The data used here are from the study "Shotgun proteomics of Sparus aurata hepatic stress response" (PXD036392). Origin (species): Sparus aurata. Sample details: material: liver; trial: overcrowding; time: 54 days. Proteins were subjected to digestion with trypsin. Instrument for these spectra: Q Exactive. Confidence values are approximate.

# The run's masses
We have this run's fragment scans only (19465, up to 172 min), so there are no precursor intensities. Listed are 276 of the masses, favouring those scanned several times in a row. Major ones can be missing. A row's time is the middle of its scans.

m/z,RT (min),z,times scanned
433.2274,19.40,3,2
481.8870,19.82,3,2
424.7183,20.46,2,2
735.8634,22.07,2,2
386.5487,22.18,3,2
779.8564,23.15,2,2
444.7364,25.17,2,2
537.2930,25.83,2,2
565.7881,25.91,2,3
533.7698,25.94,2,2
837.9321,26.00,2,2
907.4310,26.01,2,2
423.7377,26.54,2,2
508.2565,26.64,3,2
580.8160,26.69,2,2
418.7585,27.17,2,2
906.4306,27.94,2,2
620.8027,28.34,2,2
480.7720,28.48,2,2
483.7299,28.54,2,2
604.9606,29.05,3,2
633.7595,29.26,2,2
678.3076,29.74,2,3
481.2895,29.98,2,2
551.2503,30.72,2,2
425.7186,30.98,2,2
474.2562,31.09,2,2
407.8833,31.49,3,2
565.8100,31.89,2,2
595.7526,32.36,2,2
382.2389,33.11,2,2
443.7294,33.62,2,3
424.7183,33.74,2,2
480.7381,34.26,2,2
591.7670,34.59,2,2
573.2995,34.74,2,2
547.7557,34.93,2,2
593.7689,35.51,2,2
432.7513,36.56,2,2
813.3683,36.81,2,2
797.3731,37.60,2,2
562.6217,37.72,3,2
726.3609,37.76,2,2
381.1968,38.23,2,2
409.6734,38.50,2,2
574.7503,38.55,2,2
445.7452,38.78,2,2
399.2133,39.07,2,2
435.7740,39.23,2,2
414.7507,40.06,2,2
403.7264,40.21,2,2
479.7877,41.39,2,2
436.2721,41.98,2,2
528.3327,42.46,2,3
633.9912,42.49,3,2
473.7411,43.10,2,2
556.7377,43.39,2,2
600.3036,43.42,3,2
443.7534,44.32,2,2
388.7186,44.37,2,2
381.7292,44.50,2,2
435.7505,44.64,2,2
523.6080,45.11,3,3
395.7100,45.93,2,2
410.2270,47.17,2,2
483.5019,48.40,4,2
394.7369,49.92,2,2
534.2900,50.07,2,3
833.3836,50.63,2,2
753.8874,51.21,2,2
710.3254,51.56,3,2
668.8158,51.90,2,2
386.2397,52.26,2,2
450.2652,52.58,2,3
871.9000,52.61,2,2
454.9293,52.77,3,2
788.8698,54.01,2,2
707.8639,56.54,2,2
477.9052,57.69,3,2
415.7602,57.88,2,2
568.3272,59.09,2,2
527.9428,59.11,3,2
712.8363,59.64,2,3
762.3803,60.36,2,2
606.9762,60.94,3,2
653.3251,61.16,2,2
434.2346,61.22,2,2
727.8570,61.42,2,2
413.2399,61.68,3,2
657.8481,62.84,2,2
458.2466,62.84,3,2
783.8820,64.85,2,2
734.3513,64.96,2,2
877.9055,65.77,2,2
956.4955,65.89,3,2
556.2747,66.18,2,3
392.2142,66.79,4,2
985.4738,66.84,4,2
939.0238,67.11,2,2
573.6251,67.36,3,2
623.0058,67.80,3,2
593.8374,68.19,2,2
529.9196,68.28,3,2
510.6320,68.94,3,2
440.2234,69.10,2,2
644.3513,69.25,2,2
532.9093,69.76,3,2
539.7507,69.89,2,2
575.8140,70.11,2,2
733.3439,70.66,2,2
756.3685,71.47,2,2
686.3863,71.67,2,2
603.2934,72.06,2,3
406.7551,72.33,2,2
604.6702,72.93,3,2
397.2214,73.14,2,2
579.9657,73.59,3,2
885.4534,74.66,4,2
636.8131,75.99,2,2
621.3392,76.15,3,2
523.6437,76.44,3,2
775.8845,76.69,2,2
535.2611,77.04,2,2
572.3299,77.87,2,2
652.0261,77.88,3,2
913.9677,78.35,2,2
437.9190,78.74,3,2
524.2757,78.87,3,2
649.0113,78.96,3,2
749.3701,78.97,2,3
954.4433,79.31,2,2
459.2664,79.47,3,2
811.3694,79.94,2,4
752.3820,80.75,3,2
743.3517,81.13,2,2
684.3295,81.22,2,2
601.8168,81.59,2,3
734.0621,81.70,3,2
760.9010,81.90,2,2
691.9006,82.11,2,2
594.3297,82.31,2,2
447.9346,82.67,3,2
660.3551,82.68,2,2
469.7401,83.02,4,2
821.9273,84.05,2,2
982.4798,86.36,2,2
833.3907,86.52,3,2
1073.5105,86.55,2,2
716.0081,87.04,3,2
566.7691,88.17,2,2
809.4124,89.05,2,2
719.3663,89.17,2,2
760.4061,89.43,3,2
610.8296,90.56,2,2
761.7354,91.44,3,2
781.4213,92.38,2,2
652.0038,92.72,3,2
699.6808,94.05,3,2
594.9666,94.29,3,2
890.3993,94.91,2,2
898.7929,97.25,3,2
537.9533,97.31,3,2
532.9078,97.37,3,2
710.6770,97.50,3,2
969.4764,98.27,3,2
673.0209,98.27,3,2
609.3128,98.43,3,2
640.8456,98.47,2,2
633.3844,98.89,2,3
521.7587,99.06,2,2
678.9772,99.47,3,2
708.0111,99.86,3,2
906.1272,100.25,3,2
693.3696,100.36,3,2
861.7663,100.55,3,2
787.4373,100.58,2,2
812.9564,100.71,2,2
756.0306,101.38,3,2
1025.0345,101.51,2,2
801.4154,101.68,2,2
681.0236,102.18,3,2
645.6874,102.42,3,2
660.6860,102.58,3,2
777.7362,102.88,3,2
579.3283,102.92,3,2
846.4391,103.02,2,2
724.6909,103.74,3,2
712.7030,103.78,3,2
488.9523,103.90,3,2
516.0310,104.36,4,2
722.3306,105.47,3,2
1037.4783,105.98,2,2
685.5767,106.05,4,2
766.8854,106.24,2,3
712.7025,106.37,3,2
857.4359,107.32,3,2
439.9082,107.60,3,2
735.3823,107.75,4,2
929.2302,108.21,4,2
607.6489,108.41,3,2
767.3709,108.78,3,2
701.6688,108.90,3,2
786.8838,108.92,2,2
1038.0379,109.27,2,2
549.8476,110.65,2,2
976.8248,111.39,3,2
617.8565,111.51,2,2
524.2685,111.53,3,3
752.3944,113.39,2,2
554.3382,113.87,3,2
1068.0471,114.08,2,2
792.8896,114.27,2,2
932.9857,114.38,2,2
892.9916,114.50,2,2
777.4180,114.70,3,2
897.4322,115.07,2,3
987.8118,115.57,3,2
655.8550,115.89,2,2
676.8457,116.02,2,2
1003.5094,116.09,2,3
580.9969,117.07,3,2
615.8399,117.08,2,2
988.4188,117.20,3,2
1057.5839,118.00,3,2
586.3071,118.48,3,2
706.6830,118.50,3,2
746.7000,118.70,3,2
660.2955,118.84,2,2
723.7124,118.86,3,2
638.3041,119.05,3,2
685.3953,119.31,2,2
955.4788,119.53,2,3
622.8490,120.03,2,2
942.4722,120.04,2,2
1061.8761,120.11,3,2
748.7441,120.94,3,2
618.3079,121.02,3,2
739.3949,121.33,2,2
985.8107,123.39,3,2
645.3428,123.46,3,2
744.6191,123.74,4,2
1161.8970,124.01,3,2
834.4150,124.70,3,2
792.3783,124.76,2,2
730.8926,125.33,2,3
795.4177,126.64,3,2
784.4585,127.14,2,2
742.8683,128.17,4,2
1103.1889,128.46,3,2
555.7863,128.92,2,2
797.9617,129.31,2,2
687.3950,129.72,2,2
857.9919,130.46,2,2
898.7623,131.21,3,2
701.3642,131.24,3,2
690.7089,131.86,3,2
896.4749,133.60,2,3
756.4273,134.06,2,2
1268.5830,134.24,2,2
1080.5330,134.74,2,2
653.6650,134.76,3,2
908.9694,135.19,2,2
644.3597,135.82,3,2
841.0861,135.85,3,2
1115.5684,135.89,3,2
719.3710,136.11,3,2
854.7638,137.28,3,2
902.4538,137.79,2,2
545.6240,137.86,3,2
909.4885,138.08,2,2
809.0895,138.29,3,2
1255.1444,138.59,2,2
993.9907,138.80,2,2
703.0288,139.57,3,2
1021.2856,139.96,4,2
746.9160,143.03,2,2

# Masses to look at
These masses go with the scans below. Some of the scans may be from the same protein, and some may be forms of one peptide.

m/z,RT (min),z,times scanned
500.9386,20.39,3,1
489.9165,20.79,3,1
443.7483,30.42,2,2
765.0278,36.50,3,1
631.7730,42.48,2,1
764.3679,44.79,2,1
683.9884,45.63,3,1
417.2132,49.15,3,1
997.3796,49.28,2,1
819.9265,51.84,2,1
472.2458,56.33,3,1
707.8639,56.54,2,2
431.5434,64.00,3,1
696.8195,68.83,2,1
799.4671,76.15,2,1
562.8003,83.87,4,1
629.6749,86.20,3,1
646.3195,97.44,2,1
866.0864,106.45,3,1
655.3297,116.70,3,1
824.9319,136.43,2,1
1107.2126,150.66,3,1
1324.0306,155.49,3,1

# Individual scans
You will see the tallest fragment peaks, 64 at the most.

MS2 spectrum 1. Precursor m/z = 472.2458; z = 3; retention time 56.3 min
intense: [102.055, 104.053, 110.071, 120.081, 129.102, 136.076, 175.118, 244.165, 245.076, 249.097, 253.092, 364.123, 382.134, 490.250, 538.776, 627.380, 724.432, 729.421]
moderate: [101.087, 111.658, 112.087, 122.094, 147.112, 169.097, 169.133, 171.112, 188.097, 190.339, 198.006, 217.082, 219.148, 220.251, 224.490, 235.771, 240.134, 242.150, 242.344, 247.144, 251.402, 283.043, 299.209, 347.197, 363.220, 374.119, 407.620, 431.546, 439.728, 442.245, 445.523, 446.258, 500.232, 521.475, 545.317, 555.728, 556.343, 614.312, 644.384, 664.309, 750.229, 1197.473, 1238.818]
Peak identities:
| m/z | ion |
|---|---|
| 102.055 | imm(E) |
| 120.081 | imm(F) |
| 129.102 | y1-H2O |
| 147.112 | y1 |
| 219.148 | a2 |
| 244.165 | y2 |
| 247.144 | b2 |
| 556.343 | y5 |
| 627.380 | y6 |
| 724.432 | y7 |
Candidates:
1. FVDEEAPAAIQPK (0.99)

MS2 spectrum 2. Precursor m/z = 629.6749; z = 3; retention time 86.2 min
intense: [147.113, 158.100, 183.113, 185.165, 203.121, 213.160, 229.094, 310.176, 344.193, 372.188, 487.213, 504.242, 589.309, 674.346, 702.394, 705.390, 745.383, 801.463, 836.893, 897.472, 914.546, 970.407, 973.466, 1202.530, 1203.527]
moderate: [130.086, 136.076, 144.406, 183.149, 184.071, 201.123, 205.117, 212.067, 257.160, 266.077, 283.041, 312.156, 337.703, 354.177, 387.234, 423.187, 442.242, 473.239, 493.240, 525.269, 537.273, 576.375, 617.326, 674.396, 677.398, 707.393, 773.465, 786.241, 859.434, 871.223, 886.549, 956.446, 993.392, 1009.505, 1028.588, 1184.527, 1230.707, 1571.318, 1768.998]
Peak identities:
| m/z | ion |
|---|---|
| 130.086 | y1-NH3 |
| 147.113 | y1 |
| 372.188 | y3-H2O |
| 442.242 | internal GRLD |
| 487.213 | y4-NH3 |
| 504.242 | y4 |
| 589.309 | b5 |
| 617.326 | y5 |
| 674.346 | y6 |
| 674.396 | a6 |
| 702.394 | b6 |
| 745.383 | y7 |
| 773.465 | a7 |
| 801.463 | b7 |
| 859.434 | y8 |
| 886.549 | a8 |
| 914.546 | b8 |
| 956.446 | y9-NH3 |
| 973.466 | y9 |
| 1028.588 | b9 |
Candidates:
1. FGRLDIVINNAGINNEK (0.99)

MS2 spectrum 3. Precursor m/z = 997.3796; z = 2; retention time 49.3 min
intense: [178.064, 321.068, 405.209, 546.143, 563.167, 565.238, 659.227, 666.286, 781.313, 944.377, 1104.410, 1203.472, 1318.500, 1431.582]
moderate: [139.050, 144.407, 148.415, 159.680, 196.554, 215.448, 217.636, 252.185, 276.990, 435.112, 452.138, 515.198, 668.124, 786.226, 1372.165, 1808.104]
Peak identities:
| m/z | ion |
|---|---|
| 321.068 | b2 |
| 405.209 | y4 |
| 435.112 | b3 |
| 546.143 | b4-NH3 |
| 563.167 | b4 |
| 565.238 | y5 |
| 659.227 | b5-NH3 |
| 666.286 | y6 |
| 781.313 | y7 |
| 944.377 | y8 |
| 1104.410 | y9 |
| 1203.472 | y10 |
| 1318.500 | y11 |
| 1431.582 | y12 |
Candidates:
1. C[+57.0215]C[+57.0215]NQLDVC[+57.0215]YDTC[+57.0215]GSNK (0.99)

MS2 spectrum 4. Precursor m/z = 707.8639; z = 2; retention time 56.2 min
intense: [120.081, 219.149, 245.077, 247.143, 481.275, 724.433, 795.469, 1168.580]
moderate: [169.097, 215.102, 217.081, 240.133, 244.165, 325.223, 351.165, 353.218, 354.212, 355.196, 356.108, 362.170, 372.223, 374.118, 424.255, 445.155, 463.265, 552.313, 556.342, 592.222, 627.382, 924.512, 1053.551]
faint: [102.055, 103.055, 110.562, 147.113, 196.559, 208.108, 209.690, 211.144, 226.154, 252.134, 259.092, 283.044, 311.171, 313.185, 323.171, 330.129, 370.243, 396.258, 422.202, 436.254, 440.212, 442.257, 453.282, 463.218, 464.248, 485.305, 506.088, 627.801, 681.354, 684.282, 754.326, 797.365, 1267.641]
The same neutral mass as scan 1, in a different charge state and at about the same time. The peaks in common include that scan's b2, y1, y2, y5, y6 and y7.
Peak identities:
| m/z | ion |
|---|---|
| 102.055 | imm(E) |
| 120.081 | imm(F) |
| 147.113 | y1 |
| 169.097 | internal AP |
| 215.102 | internal VD |
| 217.081 | internal DE-CO |
| 219.149 | a2 |
| 226.154 | y2-H2O |
| 240.133 | internal APA |
| 244.165 | y2 |
| 245.077 | internal DE |
| 247.143 | b2 |
| 259.092 | internal EE |
| 311.171 | internal APAA |
| 313.185 | internal AIQ |
| 330.129 | internal EEA |
| 353.218 | internal PAAI |
| 354.212 | y3-H2O |
| 355.196 | y3-NH3 |
| 356.108 | internal DEE-H2O |
| 362.170 | b3 |
| 372.223 | y3 |
| 374.118 | internal DEE |
| 445.155 | internal DEEA |
| 481.275 | internal PAAIQ |
| 485.305 | y4 |
| 556.342 | y5 |
| 627.382 | y6 |
| 724.433 | y7 |
| 795.469 | y8 |
| 924.512 | y9 |
| 1053.551 | y10 |
| 1168.580 | y11 |
| 1267.641 | y12 |
Candidates:
1. FVDEEAPAAIQPK (0.99)

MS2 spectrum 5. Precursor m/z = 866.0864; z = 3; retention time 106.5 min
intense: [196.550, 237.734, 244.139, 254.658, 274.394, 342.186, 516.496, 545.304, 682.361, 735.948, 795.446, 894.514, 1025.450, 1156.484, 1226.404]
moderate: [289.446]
Peak identities:
| m/z | ion |
|---|---|
| 545.304 | y4 |
| 682.361 | y5 |
| 795.446 | y6 |
| 894.514 | y7 |
| 1025.450 | b9 |
| 1156.484 | b10 |
Candidates:
1. [-17.0265]-QPSITDREDMPYTNAVIHEIQR (0.90)

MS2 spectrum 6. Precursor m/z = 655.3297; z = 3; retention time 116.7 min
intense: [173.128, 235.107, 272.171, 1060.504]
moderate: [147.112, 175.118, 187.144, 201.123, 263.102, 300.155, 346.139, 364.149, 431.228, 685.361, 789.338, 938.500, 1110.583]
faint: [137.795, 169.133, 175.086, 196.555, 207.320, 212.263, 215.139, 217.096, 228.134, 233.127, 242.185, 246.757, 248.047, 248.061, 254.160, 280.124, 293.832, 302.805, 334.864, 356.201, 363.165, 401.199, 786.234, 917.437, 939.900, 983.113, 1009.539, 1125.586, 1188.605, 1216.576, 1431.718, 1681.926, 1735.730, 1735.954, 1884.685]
Peak identities:
| m/z | ion |
|---|---|
| 175.118 | y1 |
| 187.144 | internal TI-CO |
| 215.139 | internal TI |
| 235.107 | a2 |
| 242.185 | internal LK |
| 254.160 | y2-H2O |
| 263.102 | b2 |
| 272.171 | y2 |
| 300.155 | internal IAD |
| 346.139 | b3-H2O |
| 364.149 | b3 |
| 401.199 | internal TIAD |
| 685.361 | y6 |
| 1060.504 | y9 |
| 1188.605 | y10 |
| 1431.718 | b13-H2O |
Candidates:
1. DFTIADLKPYDGLQDPR (0.90)

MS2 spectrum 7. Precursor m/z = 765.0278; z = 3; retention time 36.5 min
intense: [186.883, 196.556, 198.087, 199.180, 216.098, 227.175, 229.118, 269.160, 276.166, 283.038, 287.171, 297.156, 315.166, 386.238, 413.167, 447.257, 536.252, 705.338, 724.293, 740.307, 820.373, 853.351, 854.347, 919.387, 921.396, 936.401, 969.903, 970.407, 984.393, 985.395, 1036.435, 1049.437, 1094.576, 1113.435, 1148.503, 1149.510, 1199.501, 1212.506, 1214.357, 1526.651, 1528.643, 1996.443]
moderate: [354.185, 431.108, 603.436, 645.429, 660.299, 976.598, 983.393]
Peak identities:
| m/z | ion |
|---|---|
| 199.180 | a2 |
| 227.175 | b2 |
| 447.257 | y4 |
| 705.338 | y6 |
| 820.373 | y7 |
| 921.396 | y16 2+ |
| 969.903 | y17 2+ |
| 970.407 | y17 2+ isotope |
| 1036.435 | y9 |
| 1094.576 | b10 |
| 1199.501 | y10 |
| 1526.651 | y13 |
Candidates:
1. LLKPGEEPTEYTDDEEGKDK (0.90)

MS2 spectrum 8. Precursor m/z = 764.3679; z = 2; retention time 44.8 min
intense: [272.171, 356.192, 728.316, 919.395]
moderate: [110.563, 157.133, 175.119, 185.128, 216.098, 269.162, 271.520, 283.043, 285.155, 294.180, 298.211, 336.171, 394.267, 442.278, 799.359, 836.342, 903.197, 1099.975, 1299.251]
Peak identities:
| m/z | ion |
|---|---|
| 157.133 | a2 |
| 175.119 | y1 |
| 185.128 | b2 |
| 216.098 | internal SQ |
| 272.171 | y2 |
| 298.211 | b3 |
| 728.316 | y6 |
| 799.359 | y7 |
Candidates:
1. ALLSSQEAPEDDPR (0.90)

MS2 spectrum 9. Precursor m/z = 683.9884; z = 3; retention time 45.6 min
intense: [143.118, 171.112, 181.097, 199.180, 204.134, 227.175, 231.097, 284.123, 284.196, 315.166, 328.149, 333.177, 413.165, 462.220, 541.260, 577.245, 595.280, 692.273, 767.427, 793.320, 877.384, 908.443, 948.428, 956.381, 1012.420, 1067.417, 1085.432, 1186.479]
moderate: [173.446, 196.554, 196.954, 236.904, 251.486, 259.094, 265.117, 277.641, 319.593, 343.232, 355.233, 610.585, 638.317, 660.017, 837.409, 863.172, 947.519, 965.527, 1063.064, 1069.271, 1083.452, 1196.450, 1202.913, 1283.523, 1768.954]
Against scan 7, this peptide measures about 243.12 Da lighter. Recurring here: that scan's b2. Moved by the same mass: that scan's y4 to 204.134 (y2 here), y6 to 462.220 (y4 here), y7 to 577.245 (y5 here), y9 to 793.320 (y7 here), y10 to 956.381 (y8 here).
Peak identities:
| m/z | ion |
|---|---|
| 199.180 | a2 |
| 204.134 | y2 |
| 227.175 | b2 |
| 231.097 | internal TE |
| 259.094 | internal EE |
| 265.117 | internal YT |
| 284.123 | internal PGE |
| 315.166 | y3-H2O |
| 328.149 | internal EPT |
| 333.177 | y3 |
| 413.165 | internal PGEE |
| 462.220 | y4 |
| 577.245 | y5 |
| 692.273 | y6 |
| 767.427 | b7 |
| 793.320 | y7 |
| 947.519 | b9-H2O |
| 956.381 | y8 |
| 965.527 | b9 |
| 1067.417 | y9-H2O |
| 1085.432 | y9 |
| 1186.479 | y10 |
| 1283.523 | y11 |
Candidates:
1. LLKPGEEPTEYTDDEEGK (0.99)

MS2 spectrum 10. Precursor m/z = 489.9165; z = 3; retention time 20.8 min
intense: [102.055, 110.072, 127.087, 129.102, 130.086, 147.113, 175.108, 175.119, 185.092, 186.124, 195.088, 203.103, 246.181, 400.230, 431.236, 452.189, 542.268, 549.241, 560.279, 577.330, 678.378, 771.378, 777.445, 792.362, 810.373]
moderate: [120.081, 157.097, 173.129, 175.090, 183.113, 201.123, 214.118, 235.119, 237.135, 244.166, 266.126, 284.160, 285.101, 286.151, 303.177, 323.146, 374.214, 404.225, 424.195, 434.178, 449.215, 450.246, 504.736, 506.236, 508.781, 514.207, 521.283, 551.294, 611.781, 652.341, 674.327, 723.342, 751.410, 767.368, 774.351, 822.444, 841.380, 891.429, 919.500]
Peak identities:
| m/z | ion |
|---|---|
| 102.055 | imm(E) |
| 110.072 | imm(H) |
| 129.102 | y1-H2O |
| 130.086 | y1-NH3 |
| 147.113 | y1 |
| 195.088 | b2 |
| 246.181 | y2 |
| 266.126 | b3 |
| 323.146 | b4 |
| 424.195 | a5 |
| 434.178 | b5-H2O |
| 449.215 | internal PHVD |
| 452.189 | b5 |
| 504.736 | b11 2+ |
| 508.781 | y10 2+ |
| 549.241 | b6 |
| 611.781 | b13 2+ |
| 751.410 | y7 |
| 774.351 | b9 |
| 822.444 | y8 |
| 919.500 | y9 |
Candidates:
1. HGAGEPPAGPHVDVK (0.99)
Likely co-fragmented peptide: NVVHASDSVEGAQR [z=3] - y1 175.119, b2 214.118, y2 303.177, y3 374.214, y4 431.236, b4 450.246, b5 521.283, y5 560.279, b7 723.342, b8 810.373

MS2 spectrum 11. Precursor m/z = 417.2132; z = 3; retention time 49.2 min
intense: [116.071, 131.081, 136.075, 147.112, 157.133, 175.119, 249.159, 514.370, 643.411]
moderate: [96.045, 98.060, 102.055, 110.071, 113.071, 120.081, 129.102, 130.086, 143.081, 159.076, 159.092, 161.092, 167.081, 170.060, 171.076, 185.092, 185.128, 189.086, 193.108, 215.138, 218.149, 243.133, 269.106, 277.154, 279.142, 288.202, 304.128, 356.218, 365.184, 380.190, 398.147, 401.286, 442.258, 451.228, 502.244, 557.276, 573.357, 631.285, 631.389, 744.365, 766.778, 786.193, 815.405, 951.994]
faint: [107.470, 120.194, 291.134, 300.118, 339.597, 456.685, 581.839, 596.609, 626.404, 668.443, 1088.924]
Peak identities:
| m/z | ion |
|---|---|
| 102.055 | imm(E) |
| 110.071 | imm(H) |
| 129.102 | y1-H2O |
| 130.086 | y1-NH3 |
| 131.081 | a2 |
| 136.075 | imm(Y) |
| 147.112 | y1 |
| 159.076 | b2 |
| 304.128 | b3-H2O |
| 365.184 | y3 |
| 380.190 | internal LEH |
| 398.147 | internal EHM |
| 451.228 | internal ALEH |
| 502.244 | y4 |
| 631.285 | y5 |
| 744.365 | y6 |
| 815.405 | y7 |
Candidates:
1. GTYLALEHMSK (0.99)

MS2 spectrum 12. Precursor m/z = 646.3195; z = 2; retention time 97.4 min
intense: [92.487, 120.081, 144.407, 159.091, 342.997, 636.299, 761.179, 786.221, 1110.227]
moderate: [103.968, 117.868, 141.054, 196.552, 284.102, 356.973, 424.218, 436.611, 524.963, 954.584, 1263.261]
Peak identities:
| m/z | ion |
|---|---|
| 159.091 | imm(W) |
| 424.218 | y3 |
| 636.299 | y5 |
Candidates:
1. ELWNIPDNYK (0.60)

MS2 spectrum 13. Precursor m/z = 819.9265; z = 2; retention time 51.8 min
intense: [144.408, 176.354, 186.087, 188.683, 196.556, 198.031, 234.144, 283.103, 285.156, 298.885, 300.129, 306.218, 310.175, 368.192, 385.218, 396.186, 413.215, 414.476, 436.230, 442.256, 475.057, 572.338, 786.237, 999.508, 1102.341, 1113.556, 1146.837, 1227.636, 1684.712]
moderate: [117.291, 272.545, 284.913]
Peak identities:
| m/z | ion |
|---|---|
| 186.087 | b2 |
| 234.144 | y2 |
| 283.103 | b3-NH3 |
| 285.156 | internal GNI |
| 300.129 | b3 |
| 385.218 | a4 |
| 396.186 | b4-NH3 |
| 413.215 | b4 |
| 572.338 | y5 |
| 999.508 | y9 |
| 1113.556 | y10 |
Candidates:
1. QGNIINPSQDPQLSK (0.99)

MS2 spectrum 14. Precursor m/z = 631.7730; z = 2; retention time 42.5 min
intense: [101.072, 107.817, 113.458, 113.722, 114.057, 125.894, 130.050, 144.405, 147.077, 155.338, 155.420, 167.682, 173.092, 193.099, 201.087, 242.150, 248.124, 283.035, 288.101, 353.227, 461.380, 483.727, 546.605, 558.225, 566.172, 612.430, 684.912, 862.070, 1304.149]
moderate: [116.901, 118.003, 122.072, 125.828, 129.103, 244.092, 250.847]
Peak identities:
| m/z | ion |
|---|---|
| 101.072 | imm(Q) |
| 130.050 | y1-NH3 |
| 147.077 | y1 |
| 173.092 | a2 |
| 201.087 | b2 |
| 248.124 | y2 |
Candidates:
1. EALQDAEEETQ (0.90)

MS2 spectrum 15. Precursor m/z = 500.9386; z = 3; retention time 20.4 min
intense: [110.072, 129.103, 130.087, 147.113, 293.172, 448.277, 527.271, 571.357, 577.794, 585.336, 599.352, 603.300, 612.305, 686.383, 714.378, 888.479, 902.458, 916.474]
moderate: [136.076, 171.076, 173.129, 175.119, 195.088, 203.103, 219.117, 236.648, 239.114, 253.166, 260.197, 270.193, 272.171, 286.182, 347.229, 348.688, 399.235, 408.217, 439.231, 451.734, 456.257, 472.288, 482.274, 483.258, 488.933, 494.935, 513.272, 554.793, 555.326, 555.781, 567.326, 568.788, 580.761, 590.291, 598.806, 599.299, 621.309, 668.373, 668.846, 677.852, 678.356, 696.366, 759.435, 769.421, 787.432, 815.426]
Peak identities:
| m/z | ion |
|---|---|
| 110.072 | imm(H) |
| 129.103 | y1-H2O |
| 130.087 | y1-NH3 |
| 147.113 | y1 |
| 239.114 | internal HT |
| 253.166 | b2-NH3 |
| 260.197 | y2 |
| 270.193 | b2 |
| 293.172 | y5 2+ |
| 347.229 | y3 |
| 348.688 | y6-H2O 2+ |
| 399.235 | b3 |
| 408.217 | y7 2+ |
| 439.231 | internal HTSL |
| 448.277 | y4 |
| 451.734 | y8 2+ |
| 482.274 | b4-H2O |
| 483.258 | b4-NH3 |
| 494.935 | parent-H2O 3+ |
| 527.271 | b9 2+ |
| 567.326 | y5-H2O |
| 568.788 | b10-H2O 2+ |
| 571.357 | a5 |
| 577.794 | b10 2+ |
| 585.336 | y5 |
| 599.352 | b5 |
| 612.305 | b11-H2O 2+ |
| 621.309 | b11 2+ |
| 668.373 | b6-H2O |
| 668.846 | b12-H2O 2+ |
| 677.852 | b12 2+ |
| 678.356 | b12 2+ isotope |
| 686.383 | b6 |
| 696.366 | y6-H2O |
| 714.378 | y6 |
| 759.435 | a7 |
| 769.421 | b7-H2O |
| 787.432 | b7 |
| 815.426 | y7 |
| 888.479 | a8 |
| 902.458 | y8 |
| 916.474 | b8 |
Candidates:
1. LRETVSTEHTSLK (0.99)

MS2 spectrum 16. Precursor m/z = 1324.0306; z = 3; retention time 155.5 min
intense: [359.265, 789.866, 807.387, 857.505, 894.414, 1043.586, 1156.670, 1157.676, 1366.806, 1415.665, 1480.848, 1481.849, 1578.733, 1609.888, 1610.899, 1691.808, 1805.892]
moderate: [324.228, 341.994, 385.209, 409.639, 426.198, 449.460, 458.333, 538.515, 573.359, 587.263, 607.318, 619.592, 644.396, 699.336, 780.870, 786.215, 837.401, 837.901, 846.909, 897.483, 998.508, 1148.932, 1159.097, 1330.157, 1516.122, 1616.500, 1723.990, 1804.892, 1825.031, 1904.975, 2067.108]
Peak identities:
| m/z | ion |
|---|---|
| 324.228 | internal PIL |
| 359.265 | y3 |
| 385.209 | internal IVGD |
| 458.333 | y4 |
| 573.359 | y5 |
| 644.396 | y6 |
| 699.336 | b13-H2O 2+ |
| 780.870 | b14-H2O 2+ |
| 789.866 | b14 2+ |
| 807.387 | b7 |
| 837.401 | b15-H2O 2+ |
| 837.901 | b15-NH3 2+ |
| 857.505 | y8 |
| 894.414 | b8 |
| 1043.586 | y9 |
| 1156.670 | y10 |
| 1157.676 | y10 isotope |
| 1366.806 | y12 |
| 1415.665 | b13 |
| 1480.848 | y13 |
| 1481.849 | y13 isotope |
| 1578.733 | b14 |
| 1609.888 | y14 |
| 1610.899 | y14 isotope |
| 1691.808 | b15 |
| 1804.892 | b16 |
| 1805.892 | b16 isotope |
| 2067.108 | y19 |
Candidates:
1. KSEFDSISGTYSLYLIVGDATLENPILWNVADVVLK (0.90)

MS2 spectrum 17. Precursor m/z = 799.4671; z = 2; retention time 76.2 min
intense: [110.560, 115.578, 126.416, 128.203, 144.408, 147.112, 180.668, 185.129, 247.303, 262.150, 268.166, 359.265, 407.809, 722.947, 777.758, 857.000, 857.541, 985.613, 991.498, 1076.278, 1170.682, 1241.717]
Peak identities:
| m/z | ion |
|---|---|
| 147.112 | y1 |
| 185.129 | b2 |
| 268.166 | b3-H2O |
| 359.265 | y3 |
| 857.541 | y8 |
| 985.613 | y9 |
| 1170.682 | y11 |
| 1241.717 | y12 |
Candidates:
1. LATAAGQQGLTQVVLK (0.90)

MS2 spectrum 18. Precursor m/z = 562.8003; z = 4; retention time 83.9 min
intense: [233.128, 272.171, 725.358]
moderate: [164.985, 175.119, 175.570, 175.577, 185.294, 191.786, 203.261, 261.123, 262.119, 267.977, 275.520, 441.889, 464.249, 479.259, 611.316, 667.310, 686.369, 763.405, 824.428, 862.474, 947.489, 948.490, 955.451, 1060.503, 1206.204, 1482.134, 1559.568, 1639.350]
Relative to scan 6, the neutral mass is about 284.20 Da heavier. Shared peaks include that scan's y1, y2 and y9.
Peak identities:
| m/z | ion |
|---|---|
| 175.119 | y1 |
| 272.171 | y2 |
| 611.316 | y5-NH3 |
| 947.489 | b8 |
| 948.490 | b8 isotope |
| 1060.503 | y9 |
Candidates:
1. KRDFTIADLKPYDGLQDPR (0.60)

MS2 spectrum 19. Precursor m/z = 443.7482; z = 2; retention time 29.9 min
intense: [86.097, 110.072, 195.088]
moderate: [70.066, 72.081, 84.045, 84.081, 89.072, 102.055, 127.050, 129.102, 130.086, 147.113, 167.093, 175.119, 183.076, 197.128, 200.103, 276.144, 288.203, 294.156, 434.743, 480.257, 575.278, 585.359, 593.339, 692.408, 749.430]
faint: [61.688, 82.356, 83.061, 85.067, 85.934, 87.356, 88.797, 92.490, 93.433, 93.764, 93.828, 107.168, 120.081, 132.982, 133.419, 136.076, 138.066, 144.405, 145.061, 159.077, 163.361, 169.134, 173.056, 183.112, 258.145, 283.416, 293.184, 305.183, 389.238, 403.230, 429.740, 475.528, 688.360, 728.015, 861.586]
Peak identities:
| m/z | ion |
|---|---|
| 72.081 | imm(V) |
| 86.097 | imm(L/I) |
| 110.072 | imm(H) |
| 120.081 | imm(F) |
| 167.093 | a2 |
| 175.119 | y1 |
| 195.088 | b2 |
| 276.144 | b3-H2O |
| 294.156 | b3 |
| 434.743 | parent-H2O 2+ |
| 480.257 | y4 |
| 593.339 | y5 |
| 692.408 | y6 |
| 749.430 | y7 |
Candidates:
1. HGVIGFTR (0.99)

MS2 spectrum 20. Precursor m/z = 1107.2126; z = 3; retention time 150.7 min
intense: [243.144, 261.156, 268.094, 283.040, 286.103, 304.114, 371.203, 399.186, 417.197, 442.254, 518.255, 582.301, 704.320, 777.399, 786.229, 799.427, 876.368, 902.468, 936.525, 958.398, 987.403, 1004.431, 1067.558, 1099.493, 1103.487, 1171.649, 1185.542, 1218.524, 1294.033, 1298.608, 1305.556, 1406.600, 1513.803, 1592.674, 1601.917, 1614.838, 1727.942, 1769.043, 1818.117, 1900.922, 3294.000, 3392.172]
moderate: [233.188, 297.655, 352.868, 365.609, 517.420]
Peak identities:
| m/z | ion |
|---|---|
| 243.144 | y2-H2O |
| 261.156 | y2 |
| 286.103 | b3-H2O |
| 304.114 | b3 |
| 371.203 | y3-H2O |
| 399.186 | b4-H2O |
| 417.197 | b4 |
| 518.255 | y4 |
| 704.320 | y6 |
| 876.368 | y8 |
| 902.468 | b8 |
| 987.403 | y9-NH3 |
| 1004.431 | y9 |
| 1103.487 | y10 |
| 1171.649 | b10 |
| 1218.524 | y11 |
| 1305.556 | y12 |
| 1406.600 | y13 |
| 1513.803 | b13 |
| 1592.674 | y14 |
| 1614.838 | b14 |
| 1727.942 | b15 |
Candidates:
1. DSTLIMQLLRDNLTLWTSDVQGDGEEQNK (0.99)

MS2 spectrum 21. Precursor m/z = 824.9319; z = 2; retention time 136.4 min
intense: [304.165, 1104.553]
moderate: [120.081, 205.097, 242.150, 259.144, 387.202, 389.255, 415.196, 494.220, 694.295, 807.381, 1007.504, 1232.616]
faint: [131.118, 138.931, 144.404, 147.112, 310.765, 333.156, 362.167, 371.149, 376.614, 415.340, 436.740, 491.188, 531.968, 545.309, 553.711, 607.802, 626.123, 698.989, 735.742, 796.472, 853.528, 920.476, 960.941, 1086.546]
Peak identities:
| m/z | ion |
|---|---|
| 120.081 | imm(F) |
| 205.097 | b2 |
| 242.150 | internal LQ |
| 304.165 | b3 |
| 494.220 | y4 |
| 545.309 | b5 |
| 607.802 | y11-H2O 2+ |
| 694.295 | y6 |
| 807.381 | y7 |
| 920.476 | y8 |
| 1007.504 | y9 |
| 1086.546 | y10-H2O |
| 1104.553 | y10 |
| 1232.616 | y11 |
Candidates:
1. FGVLQPSLIAEGMMR (0.99)

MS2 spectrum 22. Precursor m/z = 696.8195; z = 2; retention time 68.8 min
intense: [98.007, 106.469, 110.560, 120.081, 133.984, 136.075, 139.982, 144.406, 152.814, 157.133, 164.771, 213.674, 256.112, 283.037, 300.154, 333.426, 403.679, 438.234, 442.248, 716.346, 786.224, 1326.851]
Peak identities:
| m/z | ion |
|---|---|
| 120.081 | imm(F) |
| 136.075 | imm(Y) |
| 157.133 | a2 |
| 300.154 | b3 |
| 438.234 | y3 |
Candidates:
1. LADFSYEEYQK (0.60)

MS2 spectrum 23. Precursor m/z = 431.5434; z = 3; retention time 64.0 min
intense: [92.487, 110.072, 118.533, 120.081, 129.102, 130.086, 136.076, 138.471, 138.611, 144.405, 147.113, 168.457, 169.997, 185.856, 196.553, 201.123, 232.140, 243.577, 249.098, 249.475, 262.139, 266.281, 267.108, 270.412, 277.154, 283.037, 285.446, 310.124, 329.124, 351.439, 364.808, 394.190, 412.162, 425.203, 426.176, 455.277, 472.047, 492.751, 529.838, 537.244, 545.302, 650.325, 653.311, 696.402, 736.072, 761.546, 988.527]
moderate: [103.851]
Peak identities:
| m/z | ion |
|---|---|
| 110.072 | imm(H) |
| 129.102 | y1-H2O |
| 130.086 | y1-NH3 |
| 136.076 | imm(Y) |
| 147.113 | y1 |
| 249.098 | b2-H2O |
| 262.139 | y2 |
| 267.108 | b2 |
| 412.162 | b3-H2O |
| 425.203 | y3 |
| 653.311 | y5 |
Candidates:
1. EHYPLDLYDK (0.99)

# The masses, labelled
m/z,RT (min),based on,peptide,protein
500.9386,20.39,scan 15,LRETVSTEHTSLK,CTTN
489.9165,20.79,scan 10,HGAGEPPAGPHVDVK,NCLN
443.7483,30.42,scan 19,HGVIGFTR,hpgd
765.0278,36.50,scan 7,LLKPGEEPTEYTDDEEGKDK,PGRMC1
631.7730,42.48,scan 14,EALQDAEEETQ,14-3-3 protein epsilon (A0A671W001)
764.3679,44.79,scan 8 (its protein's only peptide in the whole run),ALLSSQEAPEDDPR,gckr (rests on one peptide)
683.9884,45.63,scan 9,LLKPGEEPTEYTDDEEGK,PGRMC1
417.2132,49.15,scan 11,GTYLALEHMSK,hpgd
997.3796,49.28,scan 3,C[+57.0215]C[+57.0215]NQLDVC[+57.0215]YDTC[+57.0215]GSNK,PLA2G12B
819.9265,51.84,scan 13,QGNIINPSQDPQLSK,BCKDHA
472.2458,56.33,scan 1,FVDEEAPAAIQPK,RPN2
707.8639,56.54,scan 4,FVDEEAPAAIQPK,RPN2
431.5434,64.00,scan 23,EHYPLDLYDK,BCKDHA
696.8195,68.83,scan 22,LADFSYEEYQK (uncertain),"NCLN, if the peptide is right"
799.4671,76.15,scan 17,LATAAGQQGLTQVVLK,hcfc1a
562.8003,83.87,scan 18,KRDFTIADLKPYDGLQDPR (uncertain),"PGRMC1, if the peptide is right"
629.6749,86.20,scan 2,FGRLDIVINNAGINNEK,hpgd
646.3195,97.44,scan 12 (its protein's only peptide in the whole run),ELWNIPDNYK (uncertain),"PSAT1, if the peptide is right (rests on one peptide)"
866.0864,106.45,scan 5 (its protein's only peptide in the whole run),[-17.0265]-QPSITDREDMPYTNAVIHEIQR,Uncharacterized protein (A0A671VYZ7) (rests on one peptide)
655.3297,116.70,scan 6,DFTIADLKPYDGLQDPR,PGRMC1
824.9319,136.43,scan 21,FGVLQPSLIAEGMMR,hpgd
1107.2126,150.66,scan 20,DSTLIMQLLRDNLTLWTSDVQGDGEEQNK,14-3-3 protein epsilon (A0A671W001)
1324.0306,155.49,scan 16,KSEFDSISGTYSLYLIVGDATLENPILWNVADVVLK,RPN2

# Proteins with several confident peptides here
- Scans 1, 4 and 16: 2 peptides of Dolichyl-diphosphooligosaccharide--protein glycosyltransferase subunit 2 (RPN2, A0A671Z421). These scans cover residues 469-517 of its 653 residues.
- Scans 2, 11, 19 and 21: 4 peptides of 15-hydroxyprostaglandin dehydrogenase [NAD(+)] (hpgd, A0A671U0X7). These scans cover residues 82-98, 114-124, 156-163 and 217-231 of its 261 residues.
- Scans 6, 7 and 9: 3 peptides of Membrane-associated progesterone receptor component 1 (PGRMC1, A0A671UIM2). These scans cover residues 61-77 and 159-178 of its 181 residues. Scan 18 may belong here too.
- Scans 13 and 23: 2 peptides of 2-oxoisovalerate dehydrogenase subunit alpha (BCKDHA, A0A671XLX9). These scans cover residues 86-100 and 437-446 of its 446 residues.
- Scans 14 and 20: 2 peptides of 14-3-3 protein epsilon (LOC115593449, A0A671W001). These scans cover residues 217-256 of its 256 residues.